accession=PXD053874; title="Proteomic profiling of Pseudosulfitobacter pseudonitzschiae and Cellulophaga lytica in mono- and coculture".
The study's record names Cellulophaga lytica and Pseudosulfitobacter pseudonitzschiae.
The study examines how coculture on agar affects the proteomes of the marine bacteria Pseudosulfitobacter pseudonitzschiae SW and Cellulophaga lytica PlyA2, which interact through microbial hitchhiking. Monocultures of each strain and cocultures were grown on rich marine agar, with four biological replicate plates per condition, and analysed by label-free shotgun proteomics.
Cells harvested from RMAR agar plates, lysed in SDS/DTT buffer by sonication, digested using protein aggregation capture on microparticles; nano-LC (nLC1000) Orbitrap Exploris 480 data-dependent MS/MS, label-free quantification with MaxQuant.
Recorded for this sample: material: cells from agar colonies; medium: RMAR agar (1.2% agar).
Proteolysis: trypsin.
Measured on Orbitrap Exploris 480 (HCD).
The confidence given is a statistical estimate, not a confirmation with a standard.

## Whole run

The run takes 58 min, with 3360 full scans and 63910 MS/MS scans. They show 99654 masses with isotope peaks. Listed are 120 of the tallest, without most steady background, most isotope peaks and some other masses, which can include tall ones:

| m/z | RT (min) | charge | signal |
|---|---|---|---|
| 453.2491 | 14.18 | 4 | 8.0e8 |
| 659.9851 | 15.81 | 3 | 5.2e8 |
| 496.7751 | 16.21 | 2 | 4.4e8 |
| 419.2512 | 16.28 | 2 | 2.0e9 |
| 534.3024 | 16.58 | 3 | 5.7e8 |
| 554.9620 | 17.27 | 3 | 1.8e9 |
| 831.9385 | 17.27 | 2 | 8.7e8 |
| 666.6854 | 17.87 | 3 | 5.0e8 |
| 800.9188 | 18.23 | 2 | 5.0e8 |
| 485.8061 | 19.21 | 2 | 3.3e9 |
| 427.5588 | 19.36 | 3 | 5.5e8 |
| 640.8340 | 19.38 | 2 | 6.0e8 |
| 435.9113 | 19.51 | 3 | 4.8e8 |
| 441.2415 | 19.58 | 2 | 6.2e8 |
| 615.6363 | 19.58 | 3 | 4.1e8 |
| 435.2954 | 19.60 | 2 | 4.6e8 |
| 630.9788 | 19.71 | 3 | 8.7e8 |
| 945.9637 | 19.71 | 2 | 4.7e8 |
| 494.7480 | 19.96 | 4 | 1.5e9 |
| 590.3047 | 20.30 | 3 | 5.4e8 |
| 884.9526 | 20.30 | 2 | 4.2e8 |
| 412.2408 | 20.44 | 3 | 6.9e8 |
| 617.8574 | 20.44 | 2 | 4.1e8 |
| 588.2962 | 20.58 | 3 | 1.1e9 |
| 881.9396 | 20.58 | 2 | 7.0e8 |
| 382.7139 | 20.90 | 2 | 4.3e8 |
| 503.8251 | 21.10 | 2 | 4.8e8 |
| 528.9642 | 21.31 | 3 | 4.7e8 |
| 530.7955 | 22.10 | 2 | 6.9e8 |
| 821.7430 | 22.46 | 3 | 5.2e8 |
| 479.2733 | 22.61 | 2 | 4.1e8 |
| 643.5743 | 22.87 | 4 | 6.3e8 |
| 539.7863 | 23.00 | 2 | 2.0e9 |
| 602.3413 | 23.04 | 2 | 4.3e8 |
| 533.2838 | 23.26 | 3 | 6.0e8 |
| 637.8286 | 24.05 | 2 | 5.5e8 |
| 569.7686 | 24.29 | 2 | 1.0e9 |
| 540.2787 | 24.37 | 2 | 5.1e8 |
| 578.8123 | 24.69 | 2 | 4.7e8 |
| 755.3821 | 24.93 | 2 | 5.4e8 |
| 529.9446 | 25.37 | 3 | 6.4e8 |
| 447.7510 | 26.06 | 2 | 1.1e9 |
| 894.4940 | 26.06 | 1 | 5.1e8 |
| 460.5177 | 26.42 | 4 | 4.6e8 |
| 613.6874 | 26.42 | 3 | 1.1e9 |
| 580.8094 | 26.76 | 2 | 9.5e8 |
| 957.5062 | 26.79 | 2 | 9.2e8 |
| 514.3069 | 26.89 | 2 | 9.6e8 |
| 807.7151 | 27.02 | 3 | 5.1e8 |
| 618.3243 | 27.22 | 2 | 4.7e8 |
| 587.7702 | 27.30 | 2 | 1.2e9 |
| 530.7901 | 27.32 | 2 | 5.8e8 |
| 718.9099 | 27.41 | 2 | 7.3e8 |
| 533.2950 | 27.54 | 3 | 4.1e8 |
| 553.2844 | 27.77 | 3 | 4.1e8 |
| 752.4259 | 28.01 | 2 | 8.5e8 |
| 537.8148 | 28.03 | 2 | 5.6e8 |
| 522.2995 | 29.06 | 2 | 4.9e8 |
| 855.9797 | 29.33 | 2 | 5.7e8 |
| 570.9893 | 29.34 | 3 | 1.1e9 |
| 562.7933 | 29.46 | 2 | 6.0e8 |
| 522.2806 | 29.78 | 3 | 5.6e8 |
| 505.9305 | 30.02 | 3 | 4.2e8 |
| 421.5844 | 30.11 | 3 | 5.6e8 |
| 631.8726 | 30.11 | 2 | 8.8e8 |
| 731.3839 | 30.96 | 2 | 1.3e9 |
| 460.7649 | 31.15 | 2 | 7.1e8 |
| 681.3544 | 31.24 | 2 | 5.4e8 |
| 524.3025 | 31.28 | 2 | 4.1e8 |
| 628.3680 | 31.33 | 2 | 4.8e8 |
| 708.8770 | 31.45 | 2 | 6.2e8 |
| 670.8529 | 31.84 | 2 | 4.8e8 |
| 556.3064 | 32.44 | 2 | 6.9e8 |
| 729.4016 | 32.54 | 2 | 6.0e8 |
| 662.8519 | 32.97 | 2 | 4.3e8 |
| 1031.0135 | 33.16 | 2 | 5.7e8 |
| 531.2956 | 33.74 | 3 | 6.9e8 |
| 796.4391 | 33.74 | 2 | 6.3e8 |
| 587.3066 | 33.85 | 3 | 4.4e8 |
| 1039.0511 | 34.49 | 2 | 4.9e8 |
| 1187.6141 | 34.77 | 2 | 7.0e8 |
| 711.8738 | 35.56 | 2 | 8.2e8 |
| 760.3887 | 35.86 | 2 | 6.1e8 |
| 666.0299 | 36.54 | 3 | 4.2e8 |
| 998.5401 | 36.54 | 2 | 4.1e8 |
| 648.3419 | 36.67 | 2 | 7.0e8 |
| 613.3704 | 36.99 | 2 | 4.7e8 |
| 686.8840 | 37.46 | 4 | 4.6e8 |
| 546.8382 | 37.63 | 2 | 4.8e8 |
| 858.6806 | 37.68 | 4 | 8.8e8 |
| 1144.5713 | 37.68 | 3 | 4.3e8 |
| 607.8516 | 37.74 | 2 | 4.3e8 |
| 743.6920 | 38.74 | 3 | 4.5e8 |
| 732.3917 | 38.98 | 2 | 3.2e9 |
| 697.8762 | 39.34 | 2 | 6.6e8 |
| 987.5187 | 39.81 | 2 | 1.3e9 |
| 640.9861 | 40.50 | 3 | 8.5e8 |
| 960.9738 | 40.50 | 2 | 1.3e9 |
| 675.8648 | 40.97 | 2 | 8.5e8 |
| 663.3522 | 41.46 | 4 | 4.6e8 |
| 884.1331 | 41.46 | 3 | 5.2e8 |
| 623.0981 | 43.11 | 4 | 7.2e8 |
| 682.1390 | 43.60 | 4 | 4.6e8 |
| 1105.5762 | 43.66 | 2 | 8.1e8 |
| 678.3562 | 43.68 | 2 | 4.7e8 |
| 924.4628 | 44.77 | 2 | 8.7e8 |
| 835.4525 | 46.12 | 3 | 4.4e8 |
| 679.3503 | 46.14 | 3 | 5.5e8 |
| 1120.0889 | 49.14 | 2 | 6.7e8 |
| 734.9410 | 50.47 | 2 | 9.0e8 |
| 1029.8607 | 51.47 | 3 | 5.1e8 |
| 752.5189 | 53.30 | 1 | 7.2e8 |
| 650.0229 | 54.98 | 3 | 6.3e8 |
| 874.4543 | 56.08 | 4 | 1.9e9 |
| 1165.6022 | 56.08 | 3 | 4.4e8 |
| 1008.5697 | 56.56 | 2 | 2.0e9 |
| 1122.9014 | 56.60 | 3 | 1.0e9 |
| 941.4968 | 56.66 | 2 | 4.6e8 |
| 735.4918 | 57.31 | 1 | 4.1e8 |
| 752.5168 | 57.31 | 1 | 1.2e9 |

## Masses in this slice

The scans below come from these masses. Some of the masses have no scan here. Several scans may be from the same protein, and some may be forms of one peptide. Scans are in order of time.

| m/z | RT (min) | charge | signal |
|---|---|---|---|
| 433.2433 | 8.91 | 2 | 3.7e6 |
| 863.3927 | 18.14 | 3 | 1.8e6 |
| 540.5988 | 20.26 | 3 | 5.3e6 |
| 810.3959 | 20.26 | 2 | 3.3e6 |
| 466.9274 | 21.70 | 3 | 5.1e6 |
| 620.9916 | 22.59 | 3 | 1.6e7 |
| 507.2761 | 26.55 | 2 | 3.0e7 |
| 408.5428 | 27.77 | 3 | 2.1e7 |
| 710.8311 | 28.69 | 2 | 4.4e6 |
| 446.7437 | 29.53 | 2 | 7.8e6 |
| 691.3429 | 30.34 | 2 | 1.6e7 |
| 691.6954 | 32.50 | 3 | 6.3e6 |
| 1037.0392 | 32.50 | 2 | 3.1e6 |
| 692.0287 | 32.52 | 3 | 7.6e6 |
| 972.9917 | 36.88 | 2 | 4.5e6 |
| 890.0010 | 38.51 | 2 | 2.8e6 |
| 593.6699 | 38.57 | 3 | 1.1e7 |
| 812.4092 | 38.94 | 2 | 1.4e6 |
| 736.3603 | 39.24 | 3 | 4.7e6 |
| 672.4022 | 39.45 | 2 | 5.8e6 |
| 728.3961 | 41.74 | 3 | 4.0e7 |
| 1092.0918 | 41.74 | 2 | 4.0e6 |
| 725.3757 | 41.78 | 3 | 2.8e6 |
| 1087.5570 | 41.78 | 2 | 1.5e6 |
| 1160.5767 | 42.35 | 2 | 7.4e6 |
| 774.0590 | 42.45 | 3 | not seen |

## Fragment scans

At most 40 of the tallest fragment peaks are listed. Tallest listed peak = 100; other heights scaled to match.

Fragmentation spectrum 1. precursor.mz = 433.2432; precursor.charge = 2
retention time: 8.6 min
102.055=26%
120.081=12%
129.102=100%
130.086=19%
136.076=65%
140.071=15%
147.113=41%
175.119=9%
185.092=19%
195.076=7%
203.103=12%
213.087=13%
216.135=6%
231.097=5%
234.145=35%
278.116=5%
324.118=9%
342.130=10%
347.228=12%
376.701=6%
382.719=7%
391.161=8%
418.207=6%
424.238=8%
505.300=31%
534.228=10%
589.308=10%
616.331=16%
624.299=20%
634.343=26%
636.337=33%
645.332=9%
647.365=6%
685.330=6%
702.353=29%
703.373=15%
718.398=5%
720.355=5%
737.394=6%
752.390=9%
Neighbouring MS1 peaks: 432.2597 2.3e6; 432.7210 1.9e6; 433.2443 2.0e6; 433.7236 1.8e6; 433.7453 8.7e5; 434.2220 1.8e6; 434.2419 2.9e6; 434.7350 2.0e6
Likeliest peptide: TKNEFVK 0.85
Protein: DUF1835 domain-containing protein (Celly_2925, F0RC78)
Matched peaks: [(102.055, "immonium E"), (120.081, "immonium F"), (129.102, "y1-H2O"), (130.086, "y1-NH3"), (147.113, "y1"), (382.719, "y6(2+)"), (391.161, "internal NEF"), (424.238, "p-H2O(2+)"), (636.337, "y5"), (702.353, "b6-NH3")]

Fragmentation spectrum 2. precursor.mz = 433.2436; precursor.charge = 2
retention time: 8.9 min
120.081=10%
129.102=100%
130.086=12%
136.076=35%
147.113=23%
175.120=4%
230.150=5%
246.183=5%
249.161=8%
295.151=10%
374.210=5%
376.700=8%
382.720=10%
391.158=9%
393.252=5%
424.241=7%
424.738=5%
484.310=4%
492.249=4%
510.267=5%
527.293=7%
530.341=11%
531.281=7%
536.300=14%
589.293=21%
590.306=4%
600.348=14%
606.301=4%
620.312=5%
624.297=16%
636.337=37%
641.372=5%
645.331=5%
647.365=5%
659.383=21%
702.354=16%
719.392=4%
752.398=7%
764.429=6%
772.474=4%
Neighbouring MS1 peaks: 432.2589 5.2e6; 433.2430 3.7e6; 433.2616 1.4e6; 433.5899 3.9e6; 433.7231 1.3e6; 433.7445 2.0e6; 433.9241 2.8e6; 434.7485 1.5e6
The same precursor as scan 1 and at about the same time. The peaks in common include that scan's y1, y5 and y6(2+).
Likeliest peptide: TKNEFVK 0.99
Protein: DUF1835 domain-containing protein (Celly_2925, F0RC78)
Matched peaks: [(120.081, "immonium F"), (129.102, "y1-H2O"), (130.086, "y1-NH3"), (147.113, "y1"), (230.150, "b2"), (246.183, "y2"), (374.210, "y6-NH3(2+)"), (382.720, "y6(2+)"), (393.252, "y3"), (424.241, "p-H2O(2+)"), (424.738, "p-NH3(2+)"), (620.312, "b5"), (636.337, "y5"), (702.354, "b6-NH3"), (764.429, "y6")]
Probably mixed in: VKANNIELNRK [z=3] - b5 527.293, y4 530.341, y5 659.383, y6 772.474

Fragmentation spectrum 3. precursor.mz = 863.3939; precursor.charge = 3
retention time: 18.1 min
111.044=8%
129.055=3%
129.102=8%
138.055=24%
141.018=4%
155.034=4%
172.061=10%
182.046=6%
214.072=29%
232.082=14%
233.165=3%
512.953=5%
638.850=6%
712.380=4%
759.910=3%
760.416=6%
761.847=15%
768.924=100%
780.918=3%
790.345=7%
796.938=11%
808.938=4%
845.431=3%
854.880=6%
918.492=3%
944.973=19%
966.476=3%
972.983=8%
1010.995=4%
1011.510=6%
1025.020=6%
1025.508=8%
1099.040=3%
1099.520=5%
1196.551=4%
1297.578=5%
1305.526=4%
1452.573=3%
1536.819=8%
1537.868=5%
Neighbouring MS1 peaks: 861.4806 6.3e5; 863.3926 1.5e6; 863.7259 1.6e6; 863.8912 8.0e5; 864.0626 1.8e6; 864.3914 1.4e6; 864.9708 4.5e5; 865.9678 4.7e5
Likeliest peptide: unassigned

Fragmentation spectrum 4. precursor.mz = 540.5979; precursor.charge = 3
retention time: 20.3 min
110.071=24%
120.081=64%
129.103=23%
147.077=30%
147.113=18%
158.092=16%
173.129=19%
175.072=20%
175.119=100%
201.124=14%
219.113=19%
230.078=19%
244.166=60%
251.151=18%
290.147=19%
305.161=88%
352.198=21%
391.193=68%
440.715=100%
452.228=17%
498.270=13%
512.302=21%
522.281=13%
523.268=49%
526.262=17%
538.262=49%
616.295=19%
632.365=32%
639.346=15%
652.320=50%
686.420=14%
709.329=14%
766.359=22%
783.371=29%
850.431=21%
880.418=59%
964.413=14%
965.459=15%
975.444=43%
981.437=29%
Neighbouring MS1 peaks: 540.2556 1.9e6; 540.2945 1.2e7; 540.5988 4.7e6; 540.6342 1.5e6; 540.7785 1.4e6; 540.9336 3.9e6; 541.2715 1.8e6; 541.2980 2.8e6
Likeliest peptide: SSTLHITNGGNFTDR 0.99
Protein: DUF1835 domain-containing protein (Celly_2925, F0RC78)
Matched peaks: [(110.071, "immonium H"), (120.081, "immonium F"), (147.077, "a2"), (158.092, "y1-NH3"), (175.072, "b2"), (175.119, "y1"), (251.151, "internal LH"), (290.147, "y2"), (352.198, "internal TLH"), (391.193, "y3"), (498.270, "a5"), (526.262, "b5"), (538.262, "y4"), (616.295, "y11(2+)"), (639.346, "b6"), (709.329, "y6"), (964.413, "y9-NH3"), (981.437, "y9")]

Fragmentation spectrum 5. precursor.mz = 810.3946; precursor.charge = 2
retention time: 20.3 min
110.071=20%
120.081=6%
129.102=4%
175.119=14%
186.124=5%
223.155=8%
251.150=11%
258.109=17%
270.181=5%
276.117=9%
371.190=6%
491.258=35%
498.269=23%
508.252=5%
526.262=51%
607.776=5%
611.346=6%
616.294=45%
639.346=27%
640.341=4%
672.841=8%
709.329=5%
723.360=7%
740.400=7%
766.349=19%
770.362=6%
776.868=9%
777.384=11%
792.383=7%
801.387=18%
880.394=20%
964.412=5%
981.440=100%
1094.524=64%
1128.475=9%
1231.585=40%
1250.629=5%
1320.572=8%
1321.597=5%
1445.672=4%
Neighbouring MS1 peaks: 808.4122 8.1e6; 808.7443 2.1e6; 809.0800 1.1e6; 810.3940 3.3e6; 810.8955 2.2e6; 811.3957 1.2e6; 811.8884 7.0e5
The same neutral mass as scan 4, in a different charge state and at about the same time. Shared peaks include scan 4's b5, b6, y1, y6, y9 and y11(2+).
Likeliest peptide: SSTLHITNGGNFTDR 0.99
Protein: DUF1835 domain-containing protein (Celly_2925, F0RC78)
Matched peaks: [(110.071, "immonium H"), (120.081, "immonium F"), (175.119, "y1"), (223.155, "internal LH-CO"), (251.150, "internal LH"), (258.109, "b3-H2O"), (276.117, "b3"), (371.190, "b4-H2O"), (498.269, "a5"), (508.252, "b5-H2O"), (526.262, "b5"), (607.776, "y11-NH3(2+)"), (616.294, "y11(2+)"), (639.346, "b6"), (672.841, "y12(2+)"), (709.329, "y6"), (723.360, "y13(2+)"), (740.400, "b7"), (766.349, "y7"), (801.387, "p-H2O(2+)"), (880.394, "y8"), (964.412, "y9-NH3"), (981.440, "y9"), (1094.524, "y10"), (1231.585, "y11"), (1445.672, "b14")]

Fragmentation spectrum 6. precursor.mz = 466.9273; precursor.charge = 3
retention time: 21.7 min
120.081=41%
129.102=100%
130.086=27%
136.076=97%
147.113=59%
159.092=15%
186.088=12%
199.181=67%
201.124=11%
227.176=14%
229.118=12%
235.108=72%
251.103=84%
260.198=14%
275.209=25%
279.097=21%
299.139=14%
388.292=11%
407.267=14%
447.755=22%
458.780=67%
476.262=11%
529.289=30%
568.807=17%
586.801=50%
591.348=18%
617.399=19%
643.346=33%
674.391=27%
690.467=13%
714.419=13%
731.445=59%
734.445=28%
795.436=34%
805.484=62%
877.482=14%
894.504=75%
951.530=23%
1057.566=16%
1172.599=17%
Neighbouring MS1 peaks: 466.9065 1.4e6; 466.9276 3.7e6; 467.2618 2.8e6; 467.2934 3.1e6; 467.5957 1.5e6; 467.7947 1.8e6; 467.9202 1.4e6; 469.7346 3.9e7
Likeliest peptide: ILDYYNTQIKK 0.99
Protein: HTH cro/C1-type domain-containing protein (Celly_3122, F0RDY4)
Matched peaks: [(129.102, "y1-H2O"), (130.086, "y1-NH3"), (136.076, "immonium Y"), (147.113, "y1"), (199.181, "a2"), (201.124, "internal LD-CO"), (227.176, "b2"), (229.118, "internal LD"), (251.103, "internal DY-CO"), (275.209, "y2"), (279.097, "internal DY"), (388.292, "y3"), (447.755, "y7(2+)"), (529.289, "y8(2+)"), (586.801, "y9(2+)"), (617.399, "y5"), (643.346, "y10(2+)"), (714.419, "y6-NH3"), (731.445, "y6"), (877.482, "y7-NH3"), (894.504, "y7"), (1057.566, "y8"), (1172.599, "y9")]
Probably mixed in: KADVIFIK [z=2] - y2 260.198, y3 407.267, b6 674.391, y6 734.445, y7 805.484

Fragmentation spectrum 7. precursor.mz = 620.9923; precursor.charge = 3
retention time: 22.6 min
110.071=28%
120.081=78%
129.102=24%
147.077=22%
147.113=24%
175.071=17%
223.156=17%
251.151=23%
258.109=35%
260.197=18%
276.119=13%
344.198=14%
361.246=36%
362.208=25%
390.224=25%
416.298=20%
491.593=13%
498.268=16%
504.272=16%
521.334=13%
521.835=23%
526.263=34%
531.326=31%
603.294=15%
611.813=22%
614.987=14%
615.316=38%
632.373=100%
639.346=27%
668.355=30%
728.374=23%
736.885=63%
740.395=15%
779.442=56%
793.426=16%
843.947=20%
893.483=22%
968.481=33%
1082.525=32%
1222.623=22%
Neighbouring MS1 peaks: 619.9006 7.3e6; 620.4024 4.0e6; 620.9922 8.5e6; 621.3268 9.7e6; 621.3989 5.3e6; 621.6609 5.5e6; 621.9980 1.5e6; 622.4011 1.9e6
Compared with scan 5, the neutral mass is about 241.18 Da heavier. Recurring here: scan 5's b3, b5, b6 and b7. Shifted by that mass, divided by the ion's charge: scan 5's y1 to 416.298 (y3 here), y9 to 1222.623 (y11 here), y11(2+) to 736.885 (y13(2+) here), y12(2+) to 793.426 (y14(2+) here), y13(2+) to 843.947 (y15(2+) here).
Likeliest peptide: SSTLHITNGGNFTDRLK 0.99
Protein: DUF1835 domain-containing protein (Celly_2925, F0RC78)
Matched peaks: [(110.071, "immonium H"), (120.081, "immonium F"), (129.102, "y1-H2O"), (147.077, "a2"), (147.113, "y1"), (175.071, "b2"), (223.156, "internal LH-CO"), (251.151, "internal LH"), (258.109, "b3-H2O"), (260.197, "y2"), (276.119, "b3"), (390.224, "y6(2+)"), (416.298, "y3"), (498.268, "a5"), (504.272, "y9(2+)"), (526.263, "b5"), (531.326, "y4"), (603.294, "y11-NH3(2+)"), (611.813, "y11(2+)"), (614.987, "p-H2O(3+)"), (615.316, "p-NH3(3+)"), (632.373, "y5"), (639.346, "b6"), (668.355, "y12(2+)"), (728.374, "y13-NH3(2+)"), (736.885, "y13(2+)"), (740.395, "b7"), (779.442, "y6"), (793.426, "y14(2+)"), (843.947, "y15(2+)"), (893.483, "y7"), (968.481, "b10"), (1082.525, "b11"), (1222.623, "y11")]

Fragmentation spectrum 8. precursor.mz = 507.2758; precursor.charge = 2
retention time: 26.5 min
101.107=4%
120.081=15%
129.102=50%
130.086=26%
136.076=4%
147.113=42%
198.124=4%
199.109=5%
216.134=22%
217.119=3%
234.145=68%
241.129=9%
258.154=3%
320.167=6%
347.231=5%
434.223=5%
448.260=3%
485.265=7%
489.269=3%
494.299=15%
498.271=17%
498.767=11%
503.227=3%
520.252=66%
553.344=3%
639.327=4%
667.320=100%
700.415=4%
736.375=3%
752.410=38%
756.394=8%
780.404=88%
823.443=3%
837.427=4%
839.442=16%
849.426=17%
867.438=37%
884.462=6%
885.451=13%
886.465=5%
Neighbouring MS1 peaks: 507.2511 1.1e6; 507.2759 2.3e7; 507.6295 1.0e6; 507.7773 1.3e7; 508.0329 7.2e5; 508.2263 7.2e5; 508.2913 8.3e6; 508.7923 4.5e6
Likeliest peptide: TRFDFLSK 0.99
Protein: DUF1835 domain-containing protein (Celly_2925, F0RC78)
Matched peaks: [(101.107, "immonium K"), (120.081, "immonium F"), (129.102, "y1-H2O"), (130.086, "y1-NH3"), (147.113, "y1"), (216.134, "y2-H2O"), (217.119, "y2-NH3"), (234.145, "y2"), (241.129, "b2-NH3"), (258.154, "b2"), (347.231, "y3"), (434.223, "b7(2+)"), (494.299, "y4"), (498.271, "p-H2O(2+)"), (498.767, "p-NH3(2+)"), (503.227, "b4-NH3"), (520.252, "b4"), (639.327, "a5"), (667.320, "b5"), (752.410, "a6"), (756.394, "y6"), (780.404, "b6"), (839.442, "a7"), (849.426, "b7-H2O"), (867.438, "b7")]

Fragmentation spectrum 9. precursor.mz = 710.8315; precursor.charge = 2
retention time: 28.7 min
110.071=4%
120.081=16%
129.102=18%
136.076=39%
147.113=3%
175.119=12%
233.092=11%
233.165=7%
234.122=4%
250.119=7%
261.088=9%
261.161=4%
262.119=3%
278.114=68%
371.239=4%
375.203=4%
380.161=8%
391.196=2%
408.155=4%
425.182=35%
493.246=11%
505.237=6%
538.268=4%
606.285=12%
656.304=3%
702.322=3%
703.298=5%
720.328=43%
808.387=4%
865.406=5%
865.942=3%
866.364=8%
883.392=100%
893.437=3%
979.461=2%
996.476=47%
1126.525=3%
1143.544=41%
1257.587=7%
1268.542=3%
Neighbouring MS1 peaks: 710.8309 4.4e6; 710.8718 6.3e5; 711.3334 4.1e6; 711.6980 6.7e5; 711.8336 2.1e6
Likeliest peptide: YNFLYNTNTDR 0.99
Protein: DUF1835 domain-containing protein (Celly_2925, F0RC78)
Matched peaks: [(120.081, "immonium F"), (136.076, "immonium Y"), (175.119, "y1"), (233.165, "internal FL-CO"), (234.122, "internal NF-CO"), (250.119, "a2"), (261.088, "b2-NH3"), (261.161, "internal FL"), (262.119, "internal NF"), (278.114, "b2"), (375.203, "internal NFL"), (391.196, "y3"), (408.155, "b3-NH3"), (425.182, "b3"), (505.237, "y4"), (538.268, "b4"), (606.285, "y5"), (702.322, "p-NH3(2+)"), (703.298, "y6-NH3"), (720.328, "y6"), (866.364, "y7-NH3"), (883.392, "y7"), (996.476, "y8"), (1126.525, "y9-NH3"), (1143.544, "y9"), (1257.587, "y10")]

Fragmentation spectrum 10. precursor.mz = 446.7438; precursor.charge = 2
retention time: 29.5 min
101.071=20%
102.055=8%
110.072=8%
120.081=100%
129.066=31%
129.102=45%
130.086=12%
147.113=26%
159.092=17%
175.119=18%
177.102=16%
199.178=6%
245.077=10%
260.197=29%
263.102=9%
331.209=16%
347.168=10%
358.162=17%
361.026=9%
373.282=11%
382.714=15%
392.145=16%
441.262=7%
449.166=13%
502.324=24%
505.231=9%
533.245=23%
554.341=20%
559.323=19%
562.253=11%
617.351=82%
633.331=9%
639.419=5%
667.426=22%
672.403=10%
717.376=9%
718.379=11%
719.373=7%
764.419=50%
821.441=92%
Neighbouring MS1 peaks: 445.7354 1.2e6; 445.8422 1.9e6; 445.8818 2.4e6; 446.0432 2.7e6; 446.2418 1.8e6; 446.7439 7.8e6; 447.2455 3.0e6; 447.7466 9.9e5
Likeliest peptide: AGFDEILK 0.99
Protein: HTH cro/C1-type domain-containing protein (Celly_3122, F0RDY4)
Matched peaks: [(101.071, "a2"), (102.055, "immonium E"), (120.081, "immonium F"), (129.066, "b2"), (129.102, "y1-H2O"), (130.086, "y1-NH3"), (147.113, "y1"), (245.077, "internal DE"), (260.197, "y2"), (263.102, "internal FD"), (358.162, "internal DEI"), (373.282, "y3"), (382.714, "y6(2+)"), (392.145, "internal FDE"), (449.166, "internal GFDE"), (502.324, "y4"), (505.231, "internal FDEI"), (617.351, "y5"), (764.419, "y6"), (821.441, "y7")]
Probably mixed in: GRQVLIIIDGVR [z=3] - y1 175.119, y3 331.209, b5 554.341, y5 559.323, b6 667.426, y6 672.403

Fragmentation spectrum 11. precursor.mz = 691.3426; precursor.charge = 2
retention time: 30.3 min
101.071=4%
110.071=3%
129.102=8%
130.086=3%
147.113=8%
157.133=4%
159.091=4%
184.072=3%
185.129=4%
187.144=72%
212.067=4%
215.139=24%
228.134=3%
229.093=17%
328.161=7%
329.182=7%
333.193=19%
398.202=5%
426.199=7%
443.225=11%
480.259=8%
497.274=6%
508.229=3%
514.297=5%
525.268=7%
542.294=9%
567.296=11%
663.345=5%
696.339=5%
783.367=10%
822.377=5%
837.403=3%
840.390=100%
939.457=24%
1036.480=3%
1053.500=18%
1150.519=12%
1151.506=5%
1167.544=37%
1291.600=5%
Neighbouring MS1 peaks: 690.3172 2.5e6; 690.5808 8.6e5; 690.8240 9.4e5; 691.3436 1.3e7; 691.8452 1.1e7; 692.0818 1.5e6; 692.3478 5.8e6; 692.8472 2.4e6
Likeliest peptide: TLNNVGSESFWK 0.99
Protein: DUF1835 domain-containing protein (Celly_2925, F0RC78)
Matched peaks: [(129.102, "y1-H2O"), (130.086, "y1-NH3"), (147.113, "y1"), (159.091, "immonium W"), (187.144, "a2"), (215.139, "b2"), (228.134, "internal LN"), (229.093, "internal NN"), (328.161, "internal NNV"), (329.182, "b3"), (333.193, "y2"), (426.199, "b4-NH3"), (443.225, "b4"), (480.259, "y3"), (514.297, "a5"), (525.268, "b5-NH3"), (542.294, "b5"), (567.296, "y4"), (696.339, "y5"), (783.367, "y6"), (822.377, "y7-H2O"), (840.390, "y7"), (939.457, "y8"), (1036.480, "y9-NH3"), (1053.500, "y9"), (1150.519, "y10-NH3"), (1167.544, "y10")]

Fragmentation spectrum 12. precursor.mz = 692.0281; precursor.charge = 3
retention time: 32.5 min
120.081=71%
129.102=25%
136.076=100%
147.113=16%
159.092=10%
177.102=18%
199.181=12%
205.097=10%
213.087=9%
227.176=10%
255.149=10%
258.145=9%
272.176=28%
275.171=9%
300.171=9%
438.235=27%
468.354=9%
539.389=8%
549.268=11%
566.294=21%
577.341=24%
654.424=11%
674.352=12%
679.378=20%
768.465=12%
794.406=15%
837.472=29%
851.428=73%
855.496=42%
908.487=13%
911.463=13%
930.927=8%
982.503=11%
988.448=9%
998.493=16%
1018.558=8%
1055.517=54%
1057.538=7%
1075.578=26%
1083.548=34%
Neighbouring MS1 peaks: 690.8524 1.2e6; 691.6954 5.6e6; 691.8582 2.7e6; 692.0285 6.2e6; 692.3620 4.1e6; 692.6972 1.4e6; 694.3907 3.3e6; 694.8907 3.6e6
Likeliest peptide: KLLLADNSYGFGDIQYQK as its M+1 isotope 0.99
Protein: DUF1835 domain-containing protein (Celly_2925, F0RC78)
Matched peaks: [(120.081, "immonium F"), (129.102, "y1-H2O"), (136.076, "immonium Y"), (147.113, "y1"), (177.102, "internal GF-CO"), (199.181, "internal LL-CO"), (205.097, "internal GF"), (227.176, "internal LL"), (258.145, "y2-NH3"), (275.171, "y2"), (438.235, "y3"), (468.354, "b4"), (539.389, "b5"), (549.268, "y4-NH3"), (566.294, "y4"), (654.424, "b6"), (679.378, "y5"), (768.465, "b7"), (794.406, "y6"), (851.428, "y7"), (855.496, "b8"), (998.493, "y8"), (1018.558, "b9"), (1055.517, "y9"), (1075.578, "b10")]

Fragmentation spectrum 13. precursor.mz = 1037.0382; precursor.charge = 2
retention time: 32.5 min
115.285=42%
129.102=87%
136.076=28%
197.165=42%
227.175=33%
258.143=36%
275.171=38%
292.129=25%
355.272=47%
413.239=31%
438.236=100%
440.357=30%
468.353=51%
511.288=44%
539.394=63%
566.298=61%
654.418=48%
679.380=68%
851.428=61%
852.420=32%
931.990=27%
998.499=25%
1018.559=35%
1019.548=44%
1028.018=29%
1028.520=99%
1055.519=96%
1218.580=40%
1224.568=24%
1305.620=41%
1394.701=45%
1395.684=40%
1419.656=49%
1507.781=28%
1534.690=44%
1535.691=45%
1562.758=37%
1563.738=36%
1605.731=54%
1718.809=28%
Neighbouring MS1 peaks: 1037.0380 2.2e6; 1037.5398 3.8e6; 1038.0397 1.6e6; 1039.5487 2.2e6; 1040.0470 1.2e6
Likeliest peptide: KLLLADNSYGFGDIQYQK 0.99
Protein: DUF1835 domain-containing protein (Celly_2925, F0RC78)
Matched peaks: [(129.102, "y1-H2O"), (136.076, "immonium Y"), (227.175, "internal LL"), (258.143, "y2-NH3"), (275.171, "y2"), (292.129, "internal QY"), (355.272, "b3"), (413.239, "internal LLAD"), (438.236, "y3"), (468.353, "b4"), (539.394, "b5"), (566.298, "y4"), (654.418, "b6"), (679.380, "y5"), (851.428, "y7"), (998.499, "y8"), (1018.559, "b9"), (1028.520, "p-NH3(2+)"), (1055.519, "y9"), (1218.580, "y10"), (1305.620, "y11"), (1394.701, "b13"), (1419.656, "y12"), (1507.781, "b14"), (1534.690, "y13"), (1535.691, "y13 isotope"), (1605.731, "y14"), (1718.809, "y15")]

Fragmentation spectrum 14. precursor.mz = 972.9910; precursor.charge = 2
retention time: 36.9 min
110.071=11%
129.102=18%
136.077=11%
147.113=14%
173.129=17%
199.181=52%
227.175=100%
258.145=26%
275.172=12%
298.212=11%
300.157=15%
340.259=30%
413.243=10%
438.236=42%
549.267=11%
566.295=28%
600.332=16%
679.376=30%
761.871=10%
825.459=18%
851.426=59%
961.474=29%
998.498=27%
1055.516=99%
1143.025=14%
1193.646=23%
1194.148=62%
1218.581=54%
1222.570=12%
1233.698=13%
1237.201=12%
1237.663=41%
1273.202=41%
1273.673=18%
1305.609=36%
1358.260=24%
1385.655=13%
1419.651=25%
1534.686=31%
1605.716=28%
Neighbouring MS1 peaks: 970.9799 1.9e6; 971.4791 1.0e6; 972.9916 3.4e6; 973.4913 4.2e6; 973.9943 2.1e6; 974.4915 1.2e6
Against scan 13, the neutral mass is about 128.09 Da lighter. Recurring here: scan 13's y7, y8, y9, y10, y11, y12, y13 and y14. Moved by the same mass: scan 13's b3 to 227.175 (b2 here), b4 to 340.259 (b3 here).
Likeliest peptide: LLLADNSYGFGDIQYQK 0.99
Protein: DUF1835 domain-containing protein (Celly_2925, F0RC78)
Matched peaks: [(129.102, "y1-H2O"), (136.077, "immonium Y"), (147.113, "y1"), (199.181, "a2"), (227.175, "b2"), (258.145, "y2-NH3"), (275.172, "y2"), (298.212, "internal LLA"), (300.157, "internal LAD"), (340.259, "b3"), (413.243, "internal LLAD"), (438.236, "y3"), (549.267, "y4-NH3"), (566.295, "y4"), (679.376, "y5"), (851.426, "y7"), (998.498, "y8"), (1055.516, "y9"), (1218.581, "y10"), (1305.609, "y11"), (1419.651, "y12"), (1534.686, "y13"), (1605.716, "y14")]

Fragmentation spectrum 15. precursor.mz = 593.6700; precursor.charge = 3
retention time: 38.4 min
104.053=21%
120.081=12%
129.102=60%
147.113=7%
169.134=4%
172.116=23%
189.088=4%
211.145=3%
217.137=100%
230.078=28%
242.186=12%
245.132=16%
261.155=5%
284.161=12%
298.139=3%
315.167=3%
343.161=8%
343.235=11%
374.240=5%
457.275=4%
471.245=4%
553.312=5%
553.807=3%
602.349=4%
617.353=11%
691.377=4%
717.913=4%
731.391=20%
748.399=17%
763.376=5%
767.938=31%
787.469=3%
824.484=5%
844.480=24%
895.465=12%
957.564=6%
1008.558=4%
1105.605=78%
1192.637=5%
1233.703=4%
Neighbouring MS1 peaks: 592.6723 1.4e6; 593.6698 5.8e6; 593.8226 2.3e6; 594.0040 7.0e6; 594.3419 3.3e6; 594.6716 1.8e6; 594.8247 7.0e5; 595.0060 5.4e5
Likeliest peptide: MITSLKPLFGSFNPVK 0.99
Protein: DUF1835 domain-containing protein (Celly_2925, F0RC78)
Matched peaks: [(104.053, "immonium M"), (120.081, "immonium F"), (129.102, "y1-H2O"), (147.113, "y1"), (189.088, "internal TS"), (211.145, "internal PL"), (217.137, "a2"), (242.186, "internal LK"), (245.132, "b2"), (343.235, "y3"), (457.275, "y4"), (553.312, "y10(2+)"), (617.353, "y11(2+)"), (691.377, "y6"), (748.399, "y7"), (767.938, "y14(2+)"), (824.484, "y15(2+)"), (895.465, "y8"), (1008.558, "y9"), (1105.605, "y10"), (1233.703, "y11")]

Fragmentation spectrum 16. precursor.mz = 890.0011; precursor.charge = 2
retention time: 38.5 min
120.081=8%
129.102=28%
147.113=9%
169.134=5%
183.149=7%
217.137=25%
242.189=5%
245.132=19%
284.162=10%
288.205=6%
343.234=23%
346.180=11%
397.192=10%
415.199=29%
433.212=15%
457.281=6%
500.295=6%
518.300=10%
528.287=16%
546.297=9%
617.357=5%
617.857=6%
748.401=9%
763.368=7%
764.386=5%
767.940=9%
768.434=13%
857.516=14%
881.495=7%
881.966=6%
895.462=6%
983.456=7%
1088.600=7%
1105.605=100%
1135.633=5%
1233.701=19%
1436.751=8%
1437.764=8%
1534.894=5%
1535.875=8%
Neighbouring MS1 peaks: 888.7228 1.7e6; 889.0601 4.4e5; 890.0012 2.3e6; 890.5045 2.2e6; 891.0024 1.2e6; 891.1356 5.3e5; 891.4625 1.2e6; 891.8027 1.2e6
The same neutral mass as scan 15, in a different charge state and at about the same time. The peaks in common include scan 15's y3, y4, y7, y8, y10, y11, y11(2+) and y14(2+).
Likeliest peptide: MITSLKPLFGSFNPVK 0.99
Protein: DUF1835 domain-containing protein (Celly_2925, F0RC78)
Matched peaks: [(120.081, "immonium F"), (129.102, "y1-H2O"), (147.113, "y1"), (217.137, "a2"), (242.189, "internal LK"), (245.132, "b2"), (343.234, "y3"), (346.180, "b3"), (415.199, "b4-H2O"), (433.212, "b4"), (457.281, "y4"), (518.300, "a5"), (528.287, "b5-H2O"), (546.297, "b5"), (617.357, "y11(2+)"), (617.857, "y11(2+) isotope"), (748.401, "y7"), (767.940, "y14(2+)"), (881.495, "p-NH3(2+)"), (895.462, "y8"), (1105.605, "y10"), (1233.701, "y11"), (1436.751, "b13"), (1437.764, "b13 isotope")]

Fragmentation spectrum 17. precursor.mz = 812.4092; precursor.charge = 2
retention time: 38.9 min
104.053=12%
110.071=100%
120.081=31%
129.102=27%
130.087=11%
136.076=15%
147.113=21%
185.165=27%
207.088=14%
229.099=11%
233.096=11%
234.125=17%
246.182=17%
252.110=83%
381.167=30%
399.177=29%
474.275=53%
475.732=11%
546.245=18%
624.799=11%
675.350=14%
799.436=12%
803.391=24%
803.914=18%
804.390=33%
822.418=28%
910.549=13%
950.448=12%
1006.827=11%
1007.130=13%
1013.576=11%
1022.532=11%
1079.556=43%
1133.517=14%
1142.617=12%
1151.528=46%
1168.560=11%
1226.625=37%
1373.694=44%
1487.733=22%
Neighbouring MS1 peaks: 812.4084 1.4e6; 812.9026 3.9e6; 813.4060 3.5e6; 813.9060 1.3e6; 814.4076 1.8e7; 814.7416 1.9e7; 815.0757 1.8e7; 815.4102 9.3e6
Likeliest peptide: AGDVISPFYDPMIAK 0.40; else TEMERGVFDIEAVK 0.10
The evidence is split between these peptides.
Protein: Acetyl-/propionyl-coenzyme A carboxylase alpha chain (accA1, A0A221K121, Pseudosulfitobacter pseudonitzschiae), if the peptide is right
Matched peaks for the leading candidate: [(104.053, "immonium M"), (120.081, "immonium F"), (129.102, "y1-H2O"), (130.087, "y1-NH3"), (136.076, "immonium Y"), (147.113, "y1"), (803.391, "p-H2O(2+)"), (950.448, "b9"), (1151.528, "y10-NH3"), (1168.560, "y10")]

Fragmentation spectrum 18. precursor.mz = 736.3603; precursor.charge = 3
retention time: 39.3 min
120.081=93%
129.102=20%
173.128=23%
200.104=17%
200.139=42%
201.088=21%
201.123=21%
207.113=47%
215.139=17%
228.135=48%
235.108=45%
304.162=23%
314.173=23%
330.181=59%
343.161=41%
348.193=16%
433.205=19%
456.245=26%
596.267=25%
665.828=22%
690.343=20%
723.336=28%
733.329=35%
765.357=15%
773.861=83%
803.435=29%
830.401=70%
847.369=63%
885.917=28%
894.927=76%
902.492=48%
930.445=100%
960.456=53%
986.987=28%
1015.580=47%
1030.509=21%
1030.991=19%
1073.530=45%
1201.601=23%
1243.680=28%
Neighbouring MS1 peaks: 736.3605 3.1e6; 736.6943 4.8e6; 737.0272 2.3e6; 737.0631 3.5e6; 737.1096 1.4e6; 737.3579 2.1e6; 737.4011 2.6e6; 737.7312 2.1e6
Likeliest peptide: FSLAELTDEQLLNHYEER 0.99
Protein: DUF1835 domain-containing protein (Celly_2925, F0RC78)
Matched peaks: [(120.081, "immonium F"), (173.128, "internal SL-CO"), (200.139, "internal LN-CO"), (201.088, "internal AE"), (201.123, "internal SL"), (207.113, "a2"), (215.139, "internal LT"), (228.135, "internal LN"), (235.108, "b2"), (304.162, "y2"), (314.173, "internal LAE"), (330.181, "b3-H2O"), (348.193, "b3"), (433.205, "y3"), (596.267, "y4"), (665.828, "y10(2+)"), (723.336, "y11(2+)"), (733.329, "y5"), (773.861, "y12(2+)"), (830.401, "y13(2+)"), (847.369, "y6"), (885.917, "y14-H2O(2+)"), (894.927, "y14(2+)"), (930.445, "y15(2+)"), (960.456, "y7"), (986.987, "y16(2+)"), (1030.509, "y17(2+)"), (1201.601, "y9")]

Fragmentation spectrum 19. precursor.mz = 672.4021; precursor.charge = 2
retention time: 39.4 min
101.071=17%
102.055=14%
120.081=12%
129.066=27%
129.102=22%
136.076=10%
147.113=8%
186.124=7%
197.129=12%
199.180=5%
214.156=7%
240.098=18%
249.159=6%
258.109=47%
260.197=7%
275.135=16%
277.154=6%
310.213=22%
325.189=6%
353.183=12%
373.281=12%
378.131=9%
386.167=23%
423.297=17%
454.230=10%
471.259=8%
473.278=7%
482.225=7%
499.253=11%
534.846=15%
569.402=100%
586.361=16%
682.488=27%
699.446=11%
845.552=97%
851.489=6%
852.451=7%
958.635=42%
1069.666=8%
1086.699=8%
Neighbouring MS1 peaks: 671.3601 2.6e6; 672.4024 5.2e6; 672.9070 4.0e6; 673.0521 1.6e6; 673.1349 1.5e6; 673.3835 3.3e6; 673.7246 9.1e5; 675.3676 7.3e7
Likeliest peptide: EAEKIGFPVLIK 0.60
Protein: Acetyl-/propionyl-coenzyme A carboxylase alpha chain (accA1, A0A221K121, Pseudosulfitobacter pseudonitzschiae), if the peptide is right
Matched peaks: [(102.055, "a1"), (120.081, "immonium F"), (129.102, "y1-H2O"), (147.113, "y1"), (260.197, "y2"), (310.213, "internal PVL"), (373.281, "y3"), (423.297, "internal PVLI"), (569.402, "y5"), (699.446, "y6-NH3")]

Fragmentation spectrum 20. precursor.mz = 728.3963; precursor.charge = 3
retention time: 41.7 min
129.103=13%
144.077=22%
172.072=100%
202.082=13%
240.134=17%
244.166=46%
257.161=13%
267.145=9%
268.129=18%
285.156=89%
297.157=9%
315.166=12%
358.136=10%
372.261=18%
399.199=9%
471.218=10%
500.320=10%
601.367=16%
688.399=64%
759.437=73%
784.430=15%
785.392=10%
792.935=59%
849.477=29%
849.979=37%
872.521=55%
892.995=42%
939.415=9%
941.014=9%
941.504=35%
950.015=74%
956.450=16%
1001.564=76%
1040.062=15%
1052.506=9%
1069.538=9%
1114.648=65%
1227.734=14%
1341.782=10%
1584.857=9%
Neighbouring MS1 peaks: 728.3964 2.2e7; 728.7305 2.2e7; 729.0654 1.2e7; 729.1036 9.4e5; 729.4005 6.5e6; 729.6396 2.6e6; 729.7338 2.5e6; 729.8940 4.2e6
Likeliest peptide: NGLNSIENNLLELASTQKPK 0.99
Protein: DUF1835 domain-containing protein (Celly_2925, F0RC78)
Matched peaks: [(129.103, "y1-H2O"), (144.077, "a2"), (172.072, "b2"), (202.082, "internal NS"), (244.166, "y2"), (257.161, "a3"), (267.145, "b3-H2O"), (268.129, "b3-NH3"), (285.156, "b3"), (297.157, "internal LNS-H2O"), (315.166, "internal LNS"), (358.136, "internal ENN"), (372.261, "y3"), (399.199, "b4"), (471.218, "internal IENN"), (500.320, "y4"), (601.367, "y5"), (688.399, "y6"), (759.437, "y7"), (792.935, "y14(2+)"), (849.477, "y15(2+)"), (849.979, "y15(2+) isotope"), (872.521, "y8"), (892.995, "y16(2+)"), (939.415, "b9-NH3"), (941.014, "y17-H2O(2+)"), (941.504, "y17-NH3(2+)"), (950.015, "y17(2+)"), (956.450, "b9"), (1001.564, "y9"), (1052.506, "b10-NH3"), (1069.538, "b10"), (1114.648, "y10"), (1227.734, "y11"), (1341.782, "y12"), (1584.857, "y14")]

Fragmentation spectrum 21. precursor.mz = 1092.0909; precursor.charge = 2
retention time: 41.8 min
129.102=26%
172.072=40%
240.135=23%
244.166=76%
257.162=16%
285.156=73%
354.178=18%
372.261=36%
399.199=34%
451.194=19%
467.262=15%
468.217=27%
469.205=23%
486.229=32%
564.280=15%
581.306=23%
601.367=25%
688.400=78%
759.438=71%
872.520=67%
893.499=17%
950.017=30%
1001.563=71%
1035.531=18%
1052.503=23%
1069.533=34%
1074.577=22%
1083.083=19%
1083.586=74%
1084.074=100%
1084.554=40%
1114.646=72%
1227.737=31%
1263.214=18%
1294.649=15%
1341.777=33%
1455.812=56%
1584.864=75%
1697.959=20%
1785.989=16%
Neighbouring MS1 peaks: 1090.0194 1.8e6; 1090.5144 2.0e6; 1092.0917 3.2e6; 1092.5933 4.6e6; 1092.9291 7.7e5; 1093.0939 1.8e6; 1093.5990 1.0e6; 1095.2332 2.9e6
The same neutral mass as scan 20, in a different charge state and at about the same time. Recurring here: that scan's y7, y8, y9, y10, y11, y12, y14 and y17(2+).
Likeliest peptide: NGLNSIENNLLELASTQKPK 0.99
Protein: DUF1835 domain-containing protein (Celly_2925, F0RC78)
Matched peaks: [(129.102, "y1-H2O"), (172.072, "b2"), (244.166, "y2"), (257.162, "a3"), (285.156, "b3"), (372.261, "y3"), (399.199, "b4"), (468.217, "b5-H2O"), (469.205, "b5-NH3"), (486.229, "b5"), (581.306, "b6-H2O"), (601.367, "y5"), (688.400, "y6"), (759.438, "y7"), (872.520, "y8"), (950.017, "y17(2+)"), (1001.563, "y9"), (1052.503, "b10-NH3"), (1069.533, "b10"), (1083.083, "p-H2O(2+)"), (1083.586, "p-NH3(2+)"), (1114.646, "y10"), (1227.737, "y11"), (1341.777, "y12"), (1455.812, "y13"), (1584.864, "y14"), (1697.959, "y15")]

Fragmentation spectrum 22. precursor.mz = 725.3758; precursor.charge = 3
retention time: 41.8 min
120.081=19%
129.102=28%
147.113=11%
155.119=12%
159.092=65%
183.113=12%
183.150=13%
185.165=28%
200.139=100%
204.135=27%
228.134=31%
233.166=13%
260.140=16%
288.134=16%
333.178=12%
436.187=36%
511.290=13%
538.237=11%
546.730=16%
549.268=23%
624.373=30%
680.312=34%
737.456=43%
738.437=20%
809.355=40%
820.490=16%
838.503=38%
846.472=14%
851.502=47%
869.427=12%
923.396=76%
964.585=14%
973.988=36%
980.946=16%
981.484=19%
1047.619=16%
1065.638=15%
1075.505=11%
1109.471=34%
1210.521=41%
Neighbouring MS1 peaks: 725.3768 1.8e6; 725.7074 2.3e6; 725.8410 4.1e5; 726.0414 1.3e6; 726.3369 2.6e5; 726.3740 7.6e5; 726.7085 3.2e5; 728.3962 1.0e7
Likeliest peptide: NLPIKGDIITWNEMLCEGK 0.90
Protein: DUF1835 domain-containing protein (Celly_2925, F0RC78)
Matched peaks: [(129.102, "y1-H2O"), (147.113, "y1"), (159.092, "immonium W"), (200.139, "a2"), (204.135, "y2"), (228.134, "b2"), (260.140, "internal TW-CO"), (288.134, "internal TW"), (333.178, "y3"), (436.187, "y4"), (511.290, "internal PIKGD"), (546.730, "y9-NH3(2+)"), (549.268, "y5"), (624.373, "internal PIKGDI"), (680.312, "y6"), (809.355, "y7"), (851.502, "b8"), (923.396, "y8"), (964.585, "b9"), (973.988, "y17(2+)"), (1047.619, "b10-H2O"), (1065.638, "b10"), (1109.471, "y9"), (1210.521, "y10")]

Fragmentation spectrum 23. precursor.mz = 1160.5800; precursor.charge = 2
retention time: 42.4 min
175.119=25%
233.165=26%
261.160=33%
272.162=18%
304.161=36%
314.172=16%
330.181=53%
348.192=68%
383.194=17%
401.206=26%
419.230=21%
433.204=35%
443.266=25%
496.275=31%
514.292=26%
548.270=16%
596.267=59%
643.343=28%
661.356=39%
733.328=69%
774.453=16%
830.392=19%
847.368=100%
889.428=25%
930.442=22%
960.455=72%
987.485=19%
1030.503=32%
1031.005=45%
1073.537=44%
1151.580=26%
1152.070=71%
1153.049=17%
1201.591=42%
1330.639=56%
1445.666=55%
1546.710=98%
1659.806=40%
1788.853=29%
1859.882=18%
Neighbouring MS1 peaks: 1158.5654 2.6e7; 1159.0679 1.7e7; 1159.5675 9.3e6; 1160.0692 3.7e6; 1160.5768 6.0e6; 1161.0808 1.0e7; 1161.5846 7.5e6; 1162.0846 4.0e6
Against scan 18, the neutral mass is about 113.09 Da heavier. Recurring here: scan 18's y3, y4, y5, y6, y7, y9, y15(2+) and y17(2+). Shifted by that mass: scan 18's b2 to 348.192 (b3 here).
Likeliest peptide: LFSLAELTDEQLLNHYEER 0.99
Protein: DUF1835 domain-containing protein (Celly_2925, F0RC78)
Matched peaks: [(175.119, "y1"), (233.165, "a2"), (261.160, "b2"), (272.162, "internal SLA"), (304.161, "y2"), (314.172, "internal LAE"), (330.181, "b3-H2O"), (348.192, "b3"), (401.206, "internal SLAE"), (419.230, "internal FSLA"), (433.204, "y3"), (443.266, "b4-H2O"), (596.267, "y4"), (643.343, "b6-H2O"), (661.356, "b6"), (733.328, "y5"), (847.368, "y6"), (930.442, "y15(2+)"), (960.455, "y7"), (1030.503, "y17(2+)"), (1031.005, "y17(2+) isotope"), (1073.537, "y8"), (1151.580, "p-H2O(2+)"), (1152.070, "p-NH3(2+)"), (1201.591, "y9"), (1330.639, "y10"), (1445.666, "y11"), (1546.710, "y12"), (1659.806, "y13"), (1788.853, "y14"), (1859.882, "y15")]

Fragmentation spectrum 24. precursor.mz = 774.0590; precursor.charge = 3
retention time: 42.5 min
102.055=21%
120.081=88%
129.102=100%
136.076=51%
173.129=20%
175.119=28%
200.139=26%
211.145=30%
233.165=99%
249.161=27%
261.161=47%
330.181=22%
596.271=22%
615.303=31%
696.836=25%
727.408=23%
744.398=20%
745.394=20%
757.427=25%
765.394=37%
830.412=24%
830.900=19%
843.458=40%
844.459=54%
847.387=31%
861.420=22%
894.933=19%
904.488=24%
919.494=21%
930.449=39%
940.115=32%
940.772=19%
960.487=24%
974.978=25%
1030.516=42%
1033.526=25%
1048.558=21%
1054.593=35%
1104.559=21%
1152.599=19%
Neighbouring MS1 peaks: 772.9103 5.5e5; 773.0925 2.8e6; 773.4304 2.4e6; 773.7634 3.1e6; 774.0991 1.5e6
The same neutral mass as scan 23, at another charge and at about the same time. Shared peaks include scan 23's b2, y1, y4, y6, y15(2+) and y17(2+).
Likeliest peptide: LFSLAELTDEQLLNHYEER 0.90
Protein: DUF1835 domain-containing protein (Celly_2925, F0RC78)
Matched peaks: [(102.055, "immonium E"), (120.081, "immonium F"), (136.076, "immonium Y"), (175.119, "y1"), (233.165, "a2"), (261.161, "b2"), (330.181, "b3-H2O"), (596.271, "y4"), (830.412, "y13(2+)"), (847.387, "y6"), (894.933, "y14(2+)"), (930.449, "y15(2+)"), (1030.516, "y17(2+)")]

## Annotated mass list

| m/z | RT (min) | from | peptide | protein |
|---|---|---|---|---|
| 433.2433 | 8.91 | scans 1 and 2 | TKNEFVK | DUF1835 domain-containing protein (F0RC78) |
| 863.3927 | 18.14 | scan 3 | unknown | - |
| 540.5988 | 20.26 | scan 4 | SSTLHITNGGNFTDR | DUF1835 domain-containing protein (F0RC78) |
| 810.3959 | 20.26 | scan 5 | SSTLHITNGGNFTDR | DUF1835 domain-containing protein (F0RC78) |
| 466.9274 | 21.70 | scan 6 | ILDYYNTQIKK | HTH cro/C1-type domain-containing protein (F0RDY4) |
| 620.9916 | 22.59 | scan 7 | SSTLHITNGGNFTDRLK | DUF1835 domain-containing protein (F0RC78) |
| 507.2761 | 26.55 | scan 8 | TRFDFLSK | DUF1835 domain-containing protein (F0RC78) |
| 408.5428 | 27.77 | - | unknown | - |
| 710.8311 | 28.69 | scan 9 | YNFLYNTNTDR | DUF1835 domain-containing protein (F0RC78) |
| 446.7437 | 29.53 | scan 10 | AGFDEILK | HTH cro/C1-type domain-containing protein (F0RDY4) |
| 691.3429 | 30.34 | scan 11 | TLNNVGSESFWK | DUF1835 domain-containing protein (F0RC78) |
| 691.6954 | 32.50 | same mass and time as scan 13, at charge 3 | KLLLADNSYGFGDIQYQK | DUF1835 domain-containing protein (F0RC78) |
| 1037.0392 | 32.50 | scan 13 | KLLLADNSYGFGDIQYQK | DUF1835 domain-containing protein (F0RC78) |
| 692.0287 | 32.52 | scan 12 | KLLLADNSYGFGDIQYQK as its M+1 isotope | DUF1835 domain-containing protein (F0RC78) |
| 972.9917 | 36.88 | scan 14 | LLLADNSYGFGDIQYQK | DUF1835 domain-containing protein (F0RC78) |
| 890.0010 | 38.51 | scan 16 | MITSLKPLFGSFNPVK | DUF1835 domain-containing protein (F0RC78) |
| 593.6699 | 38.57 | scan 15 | MITSLKPLFGSFNPVK | DUF1835 domain-containing protein (F0RC78) |
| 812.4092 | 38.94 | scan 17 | AGDVISPFYDPMIAK (only a guess) | accA1, if the peptide is right |
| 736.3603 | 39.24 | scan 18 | FSLAELTDEQLLNHYEER | DUF1835 domain-containing protein (F0RC78) |
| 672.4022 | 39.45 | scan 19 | EAEKIGFPVLIK (uncertain) | accA1, if the peptide is right |
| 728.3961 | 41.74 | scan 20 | NGLNSIENNLLELASTQKPK | DUF1835 domain-containing protein (F0RC78) |
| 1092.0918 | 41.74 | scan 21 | NGLNSIENNLLELASTQKPK | DUF1835 domain-containing protein (F0RC78) |
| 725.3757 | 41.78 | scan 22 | NLPIKGDIITWNEMLCEGK | DUF1835 domain-containing protein (F0RC78) |
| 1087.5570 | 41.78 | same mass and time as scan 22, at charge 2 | NLPIKGDIITWNEMLCEGK | DUF1835 domain-containing protein (F0RC78) |
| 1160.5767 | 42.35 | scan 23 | LFSLAELTDEQLLNHYEER | DUF1835 domain-containing protein (F0RC78) |
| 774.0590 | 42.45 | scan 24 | LFSLAELTDEQLLNHYEER | DUF1835 domain-containing protein (F0RC78) |

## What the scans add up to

- Scans 1, 2, 4, 5, 7, 8, 9, 11, 12, 13, 14, 15, 16, 18, 20, 21, 22, 23 and 24: 13 peptides of DUF1835 domain-containing protein (Celly_2925, F0RC78). These scans cover residues 2-57, 130-148, 204-264 and 296-306 of its 310 residues.
- Scans 6 and 10: 2 peptides of HTH cro/C1-type domain-containing protein (Celly_3122, F0RDY4). These scans cover residues 180-198 of its 200 residues.